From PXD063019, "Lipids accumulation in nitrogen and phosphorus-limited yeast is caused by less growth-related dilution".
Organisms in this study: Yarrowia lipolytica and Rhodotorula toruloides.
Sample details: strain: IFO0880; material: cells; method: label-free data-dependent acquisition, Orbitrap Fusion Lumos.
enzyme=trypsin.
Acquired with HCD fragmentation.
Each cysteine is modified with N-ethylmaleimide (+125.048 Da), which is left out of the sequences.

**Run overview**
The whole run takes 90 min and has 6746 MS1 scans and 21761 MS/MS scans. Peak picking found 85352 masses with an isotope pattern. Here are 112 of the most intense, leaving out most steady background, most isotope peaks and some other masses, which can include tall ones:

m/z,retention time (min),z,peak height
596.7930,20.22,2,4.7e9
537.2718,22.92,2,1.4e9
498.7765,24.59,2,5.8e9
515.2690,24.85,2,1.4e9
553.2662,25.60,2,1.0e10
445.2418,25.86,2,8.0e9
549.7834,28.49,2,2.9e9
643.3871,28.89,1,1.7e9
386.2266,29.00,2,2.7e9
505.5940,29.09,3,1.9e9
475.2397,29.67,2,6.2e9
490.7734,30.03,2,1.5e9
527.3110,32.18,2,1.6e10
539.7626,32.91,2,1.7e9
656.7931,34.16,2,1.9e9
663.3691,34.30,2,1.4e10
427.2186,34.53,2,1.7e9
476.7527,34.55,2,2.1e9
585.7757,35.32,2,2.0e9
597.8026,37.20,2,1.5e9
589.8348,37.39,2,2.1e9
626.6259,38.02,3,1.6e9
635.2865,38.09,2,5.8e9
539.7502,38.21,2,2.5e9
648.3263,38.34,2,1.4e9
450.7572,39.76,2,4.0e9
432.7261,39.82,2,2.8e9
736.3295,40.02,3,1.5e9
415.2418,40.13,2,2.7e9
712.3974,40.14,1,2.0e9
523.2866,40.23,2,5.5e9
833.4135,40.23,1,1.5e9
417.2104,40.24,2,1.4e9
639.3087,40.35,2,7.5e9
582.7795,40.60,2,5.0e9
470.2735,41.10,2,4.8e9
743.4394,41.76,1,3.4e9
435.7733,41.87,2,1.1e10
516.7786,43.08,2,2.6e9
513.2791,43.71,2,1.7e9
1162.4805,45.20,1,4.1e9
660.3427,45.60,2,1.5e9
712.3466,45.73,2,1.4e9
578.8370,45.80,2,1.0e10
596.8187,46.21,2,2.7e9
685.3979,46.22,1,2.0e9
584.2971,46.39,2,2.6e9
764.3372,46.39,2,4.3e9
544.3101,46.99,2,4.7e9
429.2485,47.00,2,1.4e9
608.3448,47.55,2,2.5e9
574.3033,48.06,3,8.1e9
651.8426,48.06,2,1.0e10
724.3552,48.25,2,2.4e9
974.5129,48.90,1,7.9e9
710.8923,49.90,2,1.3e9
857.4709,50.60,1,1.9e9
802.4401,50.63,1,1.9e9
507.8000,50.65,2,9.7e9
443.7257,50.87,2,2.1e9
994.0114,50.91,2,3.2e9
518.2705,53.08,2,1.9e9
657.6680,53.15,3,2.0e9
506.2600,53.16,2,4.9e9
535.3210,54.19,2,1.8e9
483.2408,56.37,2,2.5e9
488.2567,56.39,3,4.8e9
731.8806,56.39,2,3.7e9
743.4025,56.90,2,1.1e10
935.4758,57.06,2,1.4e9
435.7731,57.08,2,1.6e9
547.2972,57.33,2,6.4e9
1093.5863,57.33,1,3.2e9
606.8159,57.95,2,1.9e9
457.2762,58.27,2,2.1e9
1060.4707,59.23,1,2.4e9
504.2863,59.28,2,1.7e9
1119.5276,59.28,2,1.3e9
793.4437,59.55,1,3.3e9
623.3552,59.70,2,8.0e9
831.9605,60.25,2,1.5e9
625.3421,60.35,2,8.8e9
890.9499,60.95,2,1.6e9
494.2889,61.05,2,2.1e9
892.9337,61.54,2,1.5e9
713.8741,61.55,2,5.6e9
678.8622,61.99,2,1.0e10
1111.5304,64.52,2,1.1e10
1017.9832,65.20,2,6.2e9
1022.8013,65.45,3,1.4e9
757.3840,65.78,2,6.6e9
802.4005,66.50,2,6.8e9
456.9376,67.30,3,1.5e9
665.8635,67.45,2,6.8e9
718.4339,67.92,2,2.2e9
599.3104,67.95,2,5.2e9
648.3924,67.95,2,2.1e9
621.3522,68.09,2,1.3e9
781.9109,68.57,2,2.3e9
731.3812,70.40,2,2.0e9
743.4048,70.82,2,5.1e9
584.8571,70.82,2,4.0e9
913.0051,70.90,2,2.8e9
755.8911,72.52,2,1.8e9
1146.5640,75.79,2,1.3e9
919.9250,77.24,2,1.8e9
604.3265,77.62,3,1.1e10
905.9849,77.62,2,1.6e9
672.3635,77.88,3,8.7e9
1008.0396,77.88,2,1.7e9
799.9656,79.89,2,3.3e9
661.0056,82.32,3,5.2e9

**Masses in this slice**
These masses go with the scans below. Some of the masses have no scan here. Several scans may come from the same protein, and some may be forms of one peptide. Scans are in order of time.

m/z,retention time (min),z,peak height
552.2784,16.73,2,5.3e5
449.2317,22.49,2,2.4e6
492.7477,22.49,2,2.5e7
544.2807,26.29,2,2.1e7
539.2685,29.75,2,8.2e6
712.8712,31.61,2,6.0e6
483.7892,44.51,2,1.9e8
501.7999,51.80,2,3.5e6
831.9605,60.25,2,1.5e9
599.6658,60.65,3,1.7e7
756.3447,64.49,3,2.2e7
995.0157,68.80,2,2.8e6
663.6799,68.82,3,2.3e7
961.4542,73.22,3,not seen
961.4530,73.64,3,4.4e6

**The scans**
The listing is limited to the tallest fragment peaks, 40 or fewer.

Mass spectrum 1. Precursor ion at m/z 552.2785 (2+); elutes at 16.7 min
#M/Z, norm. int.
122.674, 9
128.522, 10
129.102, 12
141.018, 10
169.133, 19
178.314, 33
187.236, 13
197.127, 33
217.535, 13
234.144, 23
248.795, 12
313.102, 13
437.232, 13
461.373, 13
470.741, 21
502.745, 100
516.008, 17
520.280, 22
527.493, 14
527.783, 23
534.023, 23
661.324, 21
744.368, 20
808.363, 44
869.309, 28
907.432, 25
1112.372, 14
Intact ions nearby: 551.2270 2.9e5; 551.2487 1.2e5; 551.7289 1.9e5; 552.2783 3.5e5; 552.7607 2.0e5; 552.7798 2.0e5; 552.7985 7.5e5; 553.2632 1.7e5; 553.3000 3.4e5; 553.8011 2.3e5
Assignment: VPVM[+15.9949]TEQQR - 99%
From: RNA helicase (FGENESH: predicted gene_2.18, A0A0K3C806)
Fragment matches: {"169.133": "a2", "197.127": "b2", "502.745": "y8++", "520.280": "parent-CH4SO++", "661.324": "y5", "744.368": "y6-CH4SO", "808.363": "y6", "907.432": "y7"}

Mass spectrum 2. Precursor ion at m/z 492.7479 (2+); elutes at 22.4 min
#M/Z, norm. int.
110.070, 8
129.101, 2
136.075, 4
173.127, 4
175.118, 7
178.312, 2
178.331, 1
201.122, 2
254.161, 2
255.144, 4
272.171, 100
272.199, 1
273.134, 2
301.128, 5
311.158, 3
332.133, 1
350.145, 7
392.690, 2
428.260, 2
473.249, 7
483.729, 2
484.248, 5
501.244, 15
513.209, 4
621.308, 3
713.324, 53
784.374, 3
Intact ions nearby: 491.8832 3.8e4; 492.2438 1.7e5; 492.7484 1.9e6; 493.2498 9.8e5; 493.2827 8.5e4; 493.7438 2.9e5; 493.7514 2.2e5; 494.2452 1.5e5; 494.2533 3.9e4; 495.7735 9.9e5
Assignment: SLYHPDPR - 98%
From: Actin-related protein 2/3 complex subunit 5 (RHTO0S_17e03092g, A0A061BKF0)
Fragment matches: {"110.070": "immonium H", "136.075": "immonium Y", "173.127": "a2", "175.118": "y1", "201.122": "b2", "254.161": "y2-H2O", "255.144": "y2-NH3", "272.171": "y2", "273.134": "internal YH-CO", "301.128": "internal YH", "311.158": "y5++", "350.145": "internal HPD", "392.690": "y6++", "473.249": "a4", "484.248": "y4", "501.244": "b4", "513.209": "internal YHPD", "621.308": "y5", "713.324": "b6", "784.374": "y6"}

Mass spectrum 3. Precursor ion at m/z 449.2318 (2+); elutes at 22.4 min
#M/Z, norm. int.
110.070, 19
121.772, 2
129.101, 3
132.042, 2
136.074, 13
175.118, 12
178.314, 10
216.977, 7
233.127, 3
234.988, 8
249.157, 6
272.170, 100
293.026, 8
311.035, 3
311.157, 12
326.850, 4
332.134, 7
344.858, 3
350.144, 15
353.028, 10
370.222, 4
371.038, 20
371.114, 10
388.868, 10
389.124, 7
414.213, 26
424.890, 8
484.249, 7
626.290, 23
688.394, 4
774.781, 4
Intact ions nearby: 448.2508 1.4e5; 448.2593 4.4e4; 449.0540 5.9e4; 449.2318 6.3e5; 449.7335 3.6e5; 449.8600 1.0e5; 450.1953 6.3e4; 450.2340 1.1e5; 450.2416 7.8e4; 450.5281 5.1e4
Relative to scan 2, this peptide measures about 87.03 Da lighter. The two peak together, so the shorter may have broken off the longer in the ion source. Shared peaks include scan 2's y1, y2, y4 and y5++. Shifted by that mass: that scan's b4 to 414.213 (b3 here), b6 to 626.290 (b5 here).
Assignment: LYHPDPR - 85%
From: Actin-related protein 2/3 complex subunit 5 (RHTO0S_17e03092g, A0A061BKF0)
Fragment matches: {"110.070": "immonium H", "136.074": "immonium Y", "175.118": "y1", "249.157": "a2", "272.170": "y2", "311.157": "y5++", "350.144": "internal HPD", "414.213": "b3", "484.249": "y4", "626.290": "b5"}

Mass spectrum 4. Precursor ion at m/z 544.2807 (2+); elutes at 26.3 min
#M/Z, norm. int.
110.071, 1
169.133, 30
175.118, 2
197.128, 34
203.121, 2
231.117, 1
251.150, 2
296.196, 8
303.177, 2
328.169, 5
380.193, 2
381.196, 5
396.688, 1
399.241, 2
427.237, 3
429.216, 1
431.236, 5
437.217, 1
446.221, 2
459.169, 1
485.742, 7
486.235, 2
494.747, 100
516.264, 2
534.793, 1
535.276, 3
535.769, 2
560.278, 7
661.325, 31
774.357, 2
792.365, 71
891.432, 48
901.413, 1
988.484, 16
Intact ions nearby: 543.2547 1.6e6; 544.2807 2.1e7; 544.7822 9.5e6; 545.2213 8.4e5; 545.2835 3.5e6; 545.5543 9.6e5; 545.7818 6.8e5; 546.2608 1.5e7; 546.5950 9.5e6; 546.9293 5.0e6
Relative to scan 1, the neutral mass is about 16.00 Da lighter. Recurring here: scan 1's b2 and y5. Shifted by that mass, divided by the ion's charge: that scan's y6 to 792.365, y7 to 891.432, y8++ to 494.747.
Assignment: VPVMTEQQR - 99%
From: RNA helicase (FGENESH: predicted gene_2.18, A0A0K3C806)
Fragment matches: {"169.133": "a2", "175.118": "y1", "197.128": "b2", "203.121": "internal VM-CO", "231.117": "internal VM", "296.196": "b3", "303.177": "y2", "328.169": "internal PVM", "396.688": "y6++", "399.241": "a4", "427.237": "b4", "429.216": "internal PVMT", "431.236": "y3", "437.217": "y7-H2O++", "446.221": "y7++", "485.742": "y8-H2O++", "486.235": "y8-NH3++", "494.747": "y8++", "535.276": "parent-H2O++", "535.769": "parent-NH3++", "560.278": "y4", "661.325": "y5", "774.357": "y6-H2O", "792.365": "y6", "891.432": "y7", "988.484": "y8"}

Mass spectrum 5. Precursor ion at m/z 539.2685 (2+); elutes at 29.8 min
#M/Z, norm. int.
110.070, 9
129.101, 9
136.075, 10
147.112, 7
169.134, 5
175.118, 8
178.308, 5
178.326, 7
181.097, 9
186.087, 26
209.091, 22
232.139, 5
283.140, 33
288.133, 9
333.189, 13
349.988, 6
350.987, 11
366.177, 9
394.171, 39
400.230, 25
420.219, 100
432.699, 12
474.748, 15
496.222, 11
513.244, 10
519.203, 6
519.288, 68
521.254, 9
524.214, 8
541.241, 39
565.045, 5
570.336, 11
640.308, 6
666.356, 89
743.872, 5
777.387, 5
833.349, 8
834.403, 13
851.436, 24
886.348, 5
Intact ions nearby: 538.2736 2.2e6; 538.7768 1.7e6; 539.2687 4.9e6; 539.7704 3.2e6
Assignment: EPGQFVSTGR - 99%
From: RHTO0S01e04698g1_1 (RHTO0S_01e04698g, A0A061AK24)
Fragment matches: {"175.118": "y1", "186.087": "internal GQ", "209.091": "b2-H2O", "232.139": "y2", "283.140": "internal PGQ", "333.189": "y3", "394.171": "b4-H2O", "420.219": "y4", "474.748": "y9++", "519.288": "y5", "541.241": "b5-H2O", "640.308": "b6-H2O", "666.356": "y6", "777.387": "y7-NH3", "834.403": "y8-NH3", "851.436": "y8"}

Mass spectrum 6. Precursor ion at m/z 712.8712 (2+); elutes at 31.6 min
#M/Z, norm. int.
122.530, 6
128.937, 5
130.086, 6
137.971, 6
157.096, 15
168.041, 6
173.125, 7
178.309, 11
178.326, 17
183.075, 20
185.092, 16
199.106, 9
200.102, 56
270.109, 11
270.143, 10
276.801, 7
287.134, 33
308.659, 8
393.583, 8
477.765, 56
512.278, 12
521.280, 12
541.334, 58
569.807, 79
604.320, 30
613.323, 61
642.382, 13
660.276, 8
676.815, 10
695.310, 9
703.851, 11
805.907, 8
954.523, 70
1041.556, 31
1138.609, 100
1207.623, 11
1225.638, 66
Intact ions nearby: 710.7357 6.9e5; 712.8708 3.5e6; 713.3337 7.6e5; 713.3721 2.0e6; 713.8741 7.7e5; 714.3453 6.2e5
Assignment: AQSPSPSQTPPSLK - 90%
From: Uncharacterized protein (AAT19DRAFT_14044, A0A2T0AAK2)
Fragment matches: {"130.086": "y1-NH3", "157.096": "internal SP-CO", "183.075": "b2-NH3", "185.092": "internal SP", "199.106": "internal TP", "200.102": "b2", "270.109": "b3-NH3", "287.134": "b3", "477.765": "y9++", "512.278": "y10-H2O++", "521.280": "y10++", "541.334": "y5", "569.807": "y11++", "604.320": "y12-H2O++", "613.323": "y12++", "642.382": "y6", "954.523": "y9", "1041.556": "y10", "1138.609": "y11", "1207.623": "y12-H2O", "1225.638": "y12"}

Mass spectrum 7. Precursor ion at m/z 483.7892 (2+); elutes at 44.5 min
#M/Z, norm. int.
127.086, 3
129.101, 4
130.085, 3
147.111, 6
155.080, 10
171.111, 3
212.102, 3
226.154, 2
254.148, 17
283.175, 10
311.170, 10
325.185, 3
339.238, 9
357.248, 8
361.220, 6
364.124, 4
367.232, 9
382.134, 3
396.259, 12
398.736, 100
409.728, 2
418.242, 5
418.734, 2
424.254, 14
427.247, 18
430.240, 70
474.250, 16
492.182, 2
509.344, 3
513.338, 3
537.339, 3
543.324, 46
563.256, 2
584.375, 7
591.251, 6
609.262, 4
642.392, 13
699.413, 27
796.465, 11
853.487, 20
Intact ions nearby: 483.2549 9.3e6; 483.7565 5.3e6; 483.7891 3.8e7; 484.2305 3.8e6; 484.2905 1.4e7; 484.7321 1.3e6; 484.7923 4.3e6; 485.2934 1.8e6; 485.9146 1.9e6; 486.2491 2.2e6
Assignment: IGPGVIPTGR - 99%
From: Ribose-5-phosphate isomerase (FGENESH: predicted gene_3.472, A0A0K3CC83)
Fragment matches: {"127.086": "internal GP-CO", "155.080": "internal GP", "171.111": "b2", "212.102": "internal GPG", "254.148": "internal PGV", "311.170": "internal GPGV", "325.185": "b4", "367.232": "internal PGVI", "396.259": "a5", "398.736": "y8++", "418.242": "y9-H2O++", "418.734": "y9-NH3++", "424.254": "b5", "427.247": "y9++", "430.240": "y4", "509.344": "a6", "537.339": "b6", "543.324": "y5", "642.392": "y6", "699.413": "y7", "796.465": "y8", "853.487": "y9"}

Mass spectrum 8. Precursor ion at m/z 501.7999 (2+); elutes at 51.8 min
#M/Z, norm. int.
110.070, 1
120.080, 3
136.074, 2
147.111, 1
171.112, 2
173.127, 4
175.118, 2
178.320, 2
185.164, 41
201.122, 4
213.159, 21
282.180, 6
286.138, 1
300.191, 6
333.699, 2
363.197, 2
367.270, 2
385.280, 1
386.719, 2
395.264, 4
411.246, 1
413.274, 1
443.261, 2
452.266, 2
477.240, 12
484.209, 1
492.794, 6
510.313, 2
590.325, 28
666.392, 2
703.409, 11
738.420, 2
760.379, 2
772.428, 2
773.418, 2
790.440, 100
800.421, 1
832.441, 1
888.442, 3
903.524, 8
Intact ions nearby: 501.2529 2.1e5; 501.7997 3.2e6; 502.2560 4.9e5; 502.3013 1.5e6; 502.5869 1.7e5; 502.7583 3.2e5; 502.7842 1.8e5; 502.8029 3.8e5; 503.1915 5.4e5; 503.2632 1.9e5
Assignment: VLSILNSTR - 99%
From: Actin-related protein 2/3 complex subunit 5 (RHTO0S_17e03092g, A0A061BKF0)
Fragment matches: {"173.127": "internal LS-CO", "175.118": "y1", "185.164": "a2", "201.122": "internal LS", "213.159": "b2", "282.180": "b3-H2O", "300.191": "b3", "363.197": "y3", "385.280": "a4", "386.719": "y7-H2O++", "395.264": "b4-H2O", "413.274": "b4", "443.261": "y8-H2O++", "452.266": "y8++", "477.240": "y4", "492.794": "parent-H2O++", "590.325": "y5", "703.409": "y6", "772.428": "y7-H2O", "773.418": "y7-NH3", "790.440": "y7", "903.524": "y8"}

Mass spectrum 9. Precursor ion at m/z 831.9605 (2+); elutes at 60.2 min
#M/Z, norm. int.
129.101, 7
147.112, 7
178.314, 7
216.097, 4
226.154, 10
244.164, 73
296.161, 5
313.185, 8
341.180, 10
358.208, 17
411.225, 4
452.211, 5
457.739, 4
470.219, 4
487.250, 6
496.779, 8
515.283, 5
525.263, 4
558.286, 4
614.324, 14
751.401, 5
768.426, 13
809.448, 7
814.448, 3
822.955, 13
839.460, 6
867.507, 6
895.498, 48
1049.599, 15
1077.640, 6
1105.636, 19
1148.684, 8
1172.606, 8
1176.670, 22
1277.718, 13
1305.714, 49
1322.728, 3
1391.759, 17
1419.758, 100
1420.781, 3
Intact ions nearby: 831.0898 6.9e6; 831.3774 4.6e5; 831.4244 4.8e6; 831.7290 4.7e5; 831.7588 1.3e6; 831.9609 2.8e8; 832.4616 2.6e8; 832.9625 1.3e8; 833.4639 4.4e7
Assignment: [+42.0106]-SSQLRPLAPLAENPK - 99%
From: Ribose-5-phosphate isomerase (FGENESH: predicted gene_3.472, A0A0K3CC83)
Fragment matches: {"129.101": "y1-H2O", "147.112": "y1", "216.097": "internal SQ", "226.154": "y2-H2O", "244.164": "y2", "341.180": "y3-NH3", "358.208": "y3", "411.225": "y8-H2O++", "470.219": "y4-NH3", "487.250": "y4", "496.779": "b9++", "525.263": "internal PLAEN", "558.286": "y5", "614.324": "b5", "751.401": "y7-NH3", "768.426": "y7", "822.955": "parent-H2O++", "839.460": "y8", "867.507": "a8", "895.498": "b8", "1049.599": "y10", "1077.640": "a10", "1105.636": "b10", "1176.670": "b11", "1277.718": "a12", "1305.714": "b12", "1391.759": "a13", "1419.758": "b13"}

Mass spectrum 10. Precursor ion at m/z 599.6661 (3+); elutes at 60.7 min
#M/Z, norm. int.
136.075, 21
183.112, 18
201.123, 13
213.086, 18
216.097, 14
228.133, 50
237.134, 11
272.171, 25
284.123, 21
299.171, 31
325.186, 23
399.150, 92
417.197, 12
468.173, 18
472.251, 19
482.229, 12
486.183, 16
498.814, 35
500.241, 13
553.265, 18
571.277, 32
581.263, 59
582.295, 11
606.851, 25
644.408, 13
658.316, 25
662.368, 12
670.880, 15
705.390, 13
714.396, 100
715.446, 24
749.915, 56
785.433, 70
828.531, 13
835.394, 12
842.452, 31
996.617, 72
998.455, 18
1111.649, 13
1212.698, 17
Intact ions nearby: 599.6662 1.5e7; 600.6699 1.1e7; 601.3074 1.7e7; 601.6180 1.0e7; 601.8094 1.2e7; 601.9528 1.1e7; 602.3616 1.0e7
Assignment: LNAASQTDPALADILRK - 99%
From: Uncharacterized protein (AAT19DRAFT_14044, A0A2T0AAK2)
Fragment matches: {"213.086": "internal DP", "216.097": "internal SQ", "228.133": "b2", "284.123": "internal DPA", "299.171": "b3", "498.814": "y9++", "606.851": "y11++", "644.408": "y5", "662.368": "y12-NH3++", "670.880": "y12++", "705.390": "y13-H2O++", "714.396": "y13++", "715.446": "y6", "749.915": "y14++", "785.433": "y15++", "828.531": "y7", "842.452": "y16++", "996.617": "y9", "1111.649": "y10", "1212.698": "y11"}

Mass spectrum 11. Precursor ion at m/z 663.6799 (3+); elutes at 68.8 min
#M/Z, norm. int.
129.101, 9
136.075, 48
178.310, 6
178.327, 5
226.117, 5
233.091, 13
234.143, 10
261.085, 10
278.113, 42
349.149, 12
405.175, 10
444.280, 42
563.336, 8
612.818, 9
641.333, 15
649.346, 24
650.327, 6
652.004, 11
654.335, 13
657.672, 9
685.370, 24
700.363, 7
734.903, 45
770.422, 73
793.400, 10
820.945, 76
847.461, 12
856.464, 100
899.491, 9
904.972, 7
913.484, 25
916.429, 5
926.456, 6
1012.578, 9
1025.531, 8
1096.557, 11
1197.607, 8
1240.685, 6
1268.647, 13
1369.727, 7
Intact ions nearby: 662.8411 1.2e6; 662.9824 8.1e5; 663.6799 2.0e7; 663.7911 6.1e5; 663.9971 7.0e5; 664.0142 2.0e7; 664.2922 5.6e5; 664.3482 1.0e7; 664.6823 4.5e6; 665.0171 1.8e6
Assignment: YNATAVEDLISRPDPLSK - 99%
From: Thiazole biosynthetic enzyme (FGENESH: predicted gene_9.38, A0A0K3CNT2)
Fragment matches: {"129.101": "y1-H2O", "136.075": "immonium Y", "234.143": "y2", "261.085": "b2-NH3", "278.113": "b2", "349.149": "b3", "444.280": "y4", "563.336": "y10++", "657.672": "parent-H2O+++", "685.370": "y12++", "734.903": "y13++", "770.422": "y14++", "820.945": "y15++", "847.461": "y16-H2O++", "856.464": "y16++", "899.491": "y8", "904.972": "y17-NH3++", "913.484": "y17++", "1012.578": "y9", "1240.685": "y11", "1369.727": "y12"}

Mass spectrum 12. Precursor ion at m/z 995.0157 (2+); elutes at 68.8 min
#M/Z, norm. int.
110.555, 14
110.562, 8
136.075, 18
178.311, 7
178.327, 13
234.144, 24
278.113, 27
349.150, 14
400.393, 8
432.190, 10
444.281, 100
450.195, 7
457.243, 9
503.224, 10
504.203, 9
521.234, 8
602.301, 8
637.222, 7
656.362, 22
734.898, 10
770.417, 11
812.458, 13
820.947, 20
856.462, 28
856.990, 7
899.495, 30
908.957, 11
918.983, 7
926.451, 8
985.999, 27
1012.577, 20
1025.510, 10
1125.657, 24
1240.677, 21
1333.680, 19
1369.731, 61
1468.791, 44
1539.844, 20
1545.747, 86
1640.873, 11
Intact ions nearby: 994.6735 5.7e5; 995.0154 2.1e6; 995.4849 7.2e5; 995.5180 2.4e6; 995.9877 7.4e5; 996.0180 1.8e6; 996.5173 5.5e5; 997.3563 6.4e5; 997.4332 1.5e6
Same neutral mass as scan 11, at another charge and at about the same time. Shared peaks include scan 11's y8, y9, y11, y12, y13++, y14++, y15++ and y16++.
Assignment: YNATAVEDLISRPDPLSK - 99%
From: Thiazole biosynthetic enzyme (FGENESH: predicted gene_9.38, A0A0K3CNT2)
Fragment matches: {"136.075": "immonium Y", "234.144": "y2", "278.113": "b2", "349.150": "b3", "432.190": "b4-H2O", "444.281": "y4", "450.195": "b4", "503.224": "b5-H2O", "504.203": "b5-NH3", "521.234": "b5", "602.301": "b6-H2O", "656.362": "y6", "734.898": "y13++", "770.417": "y14++", "812.458": "y7", "820.947": "y15++", "856.462": "y16++", "899.495": "y8", "985.999": "parent-H2O++", "1012.577": "y9", "1125.657": "y10", "1240.677": "y11", "1333.680": "b12", "1369.731": "y12", "1468.791": "y13", "1539.844": "y14", "1545.747": "b14", "1640.873": "y15"}

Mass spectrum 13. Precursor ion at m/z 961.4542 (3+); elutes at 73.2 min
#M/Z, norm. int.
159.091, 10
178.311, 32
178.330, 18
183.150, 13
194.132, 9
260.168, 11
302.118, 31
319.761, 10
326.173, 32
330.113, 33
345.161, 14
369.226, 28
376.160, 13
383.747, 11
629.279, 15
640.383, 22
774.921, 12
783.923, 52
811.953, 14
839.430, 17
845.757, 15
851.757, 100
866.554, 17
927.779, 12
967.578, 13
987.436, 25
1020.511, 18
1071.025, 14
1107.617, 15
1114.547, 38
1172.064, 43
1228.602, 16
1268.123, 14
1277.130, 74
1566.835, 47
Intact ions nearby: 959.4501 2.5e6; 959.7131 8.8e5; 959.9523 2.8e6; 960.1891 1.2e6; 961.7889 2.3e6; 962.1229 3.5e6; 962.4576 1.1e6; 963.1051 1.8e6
Assignment: TCPLDSTDSAAEPDYSHTLILGTPPR - 90%
From: RNA helicase (FGENESH: predicted gene_2.18, A0A0K3C806)
Fragment matches: {"302.118": "a2", "326.173": "internal PLD", "330.113": "b2", "369.226": "y3", "629.279": "internal PLDSTD", "640.383": "y6", "774.921": "y14-H2O++", "783.923": "y14++", "839.430": "y15-H2O++", "851.757": "y24+++", "866.554": "y8", "927.779": "y25+++", "1020.511": "y19++", "1071.025": "y20++", "1114.547": "y21++", "1172.064": "y22++", "1228.602": "y23++", "1268.123": "y24-H2O++", "1277.130": "y24++", "1566.835": "y14"}

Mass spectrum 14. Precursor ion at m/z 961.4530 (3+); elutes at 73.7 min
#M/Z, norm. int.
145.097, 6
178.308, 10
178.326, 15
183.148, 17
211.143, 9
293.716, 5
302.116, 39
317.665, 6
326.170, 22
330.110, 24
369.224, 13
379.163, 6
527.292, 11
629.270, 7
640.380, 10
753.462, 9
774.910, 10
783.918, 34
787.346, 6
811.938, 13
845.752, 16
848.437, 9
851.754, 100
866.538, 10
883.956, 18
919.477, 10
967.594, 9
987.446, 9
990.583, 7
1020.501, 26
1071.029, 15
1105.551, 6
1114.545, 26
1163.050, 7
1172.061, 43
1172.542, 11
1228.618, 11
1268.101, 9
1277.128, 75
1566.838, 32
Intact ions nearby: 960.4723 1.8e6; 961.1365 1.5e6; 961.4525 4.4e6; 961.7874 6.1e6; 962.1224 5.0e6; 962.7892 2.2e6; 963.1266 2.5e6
Same precursor as scan 13 and at about the same time. The peaks in common include that scan's y14, y14++, y19++, y20++, y21++, y22++, y24++ and y24+++.
Assignment: TCPLDSTDSAAEPDYSHTLILGTPPR - 99%
From: RNA helicase (FGENESH: predicted gene_2.18, A0A0K3C806)
Fragment matches: {"183.148": "internal PL-CO", "211.143": "internal PL", "302.116": "a2", "326.170": "internal PLD", "330.110": "b2", "369.224": "y3", "527.292": "y5", "640.380": "y6", "753.462": "y7", "774.910": "y14-H2O++", "783.918": "y14++", "848.437": "y15++", "851.754": "y24+++", "866.538": "y8", "883.956": "y16++", "919.477": "y17++", "967.594": "y9", "1020.501": "y19++", "1071.029": "y20++", "1105.551": "y21-H2O++", "1114.545": "y21++", "1163.050": "y22-H2O++", "1172.061": "y22++", "1277.128": "y24++", "1566.838": "y14"}

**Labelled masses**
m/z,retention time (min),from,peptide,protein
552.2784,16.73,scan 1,VPVM[+15.9949]TEQQR,RNA helicase (A0A0K3C806)
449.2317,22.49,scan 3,LYHPDPR,Actin-related protein 2/3 complex subunit 5 (A0A061BKF0)
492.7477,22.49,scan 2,SLYHPDPR,Actin-related protein 2/3 complex subunit 5 (A0A061BKF0)
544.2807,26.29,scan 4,VPVMTEQQR,RNA helicase (A0A0K3C806)
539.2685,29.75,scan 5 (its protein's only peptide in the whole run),EPGQFVSTGR,RHTO0S01e04698g1_1 (A0A061AK24) (rests on one peptide)
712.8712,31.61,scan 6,AQSPSPSQTPPSLK,Uncharacterized protein (A0A2T0AAK2)
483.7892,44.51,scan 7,IGPGVIPTGR,Ribose-5-phosphate isomerase (A0A0K3CC83)
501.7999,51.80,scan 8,VLSILNSTR,Actin-related protein 2/3 complex subunit 5 (A0A061BKF0)
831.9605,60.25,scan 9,[+42.0106]-SSQLRPLAPLAENPK,Ribose-5-phosphate isomerase (A0A0K3CC83)
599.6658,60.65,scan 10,LNAASQTDPALADILRK,Uncharacterized protein (A0A2T0AAK2)
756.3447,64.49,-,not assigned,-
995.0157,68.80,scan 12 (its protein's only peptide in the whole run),YNATAVEDLISRPDPLSK,Thiazole biosynthetic enzyme (A0A0K3CNT2) (rests on one peptide)
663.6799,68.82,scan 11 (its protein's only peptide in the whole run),YNATAVEDLISRPDPLSK,Thiazole biosynthetic enzyme (A0A0K3CNT2) (rests on one peptide)
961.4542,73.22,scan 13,TCPLDSTDSAAEPDYSHTLILGTPPR,RNA helicase (A0A0K3C806)
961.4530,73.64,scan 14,TCPLDSTDSAAEPDYSHTLILGTPPR,RNA helicase (A0A0K3C806)

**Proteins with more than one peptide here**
- Scans 1, 4, 13 and 14: 2 peptides of RNA helicase (FGENESH: predicted gene_2.18, A0A0K3C806). These scans cover residues 352-360 and 555-580 of its 1021 residues.
- Scans 2, 3 and 8: 3 peptides of Actin-related protein 2/3 complex subunit 5 (RHTO0S_17e03092g, A0A061BKF0). These scans cover residues 30-37 and 96-104 of its 168 residues.
- Scans 6 and 10: 2 peptides of Uncharacterized protein (AAT19DRAFT_14044, A0A2T0AAK2). These scans cover residues 52-65 and 117-133 of its 521 residues.
- Scans 7 and 9: 2 peptides of Ribose-5-phosphate isomerase (FGENESH: predicted gene_3.472, A0A0K3CC83). These scans cover residues 2-16 and 58-67 of its 335 residues.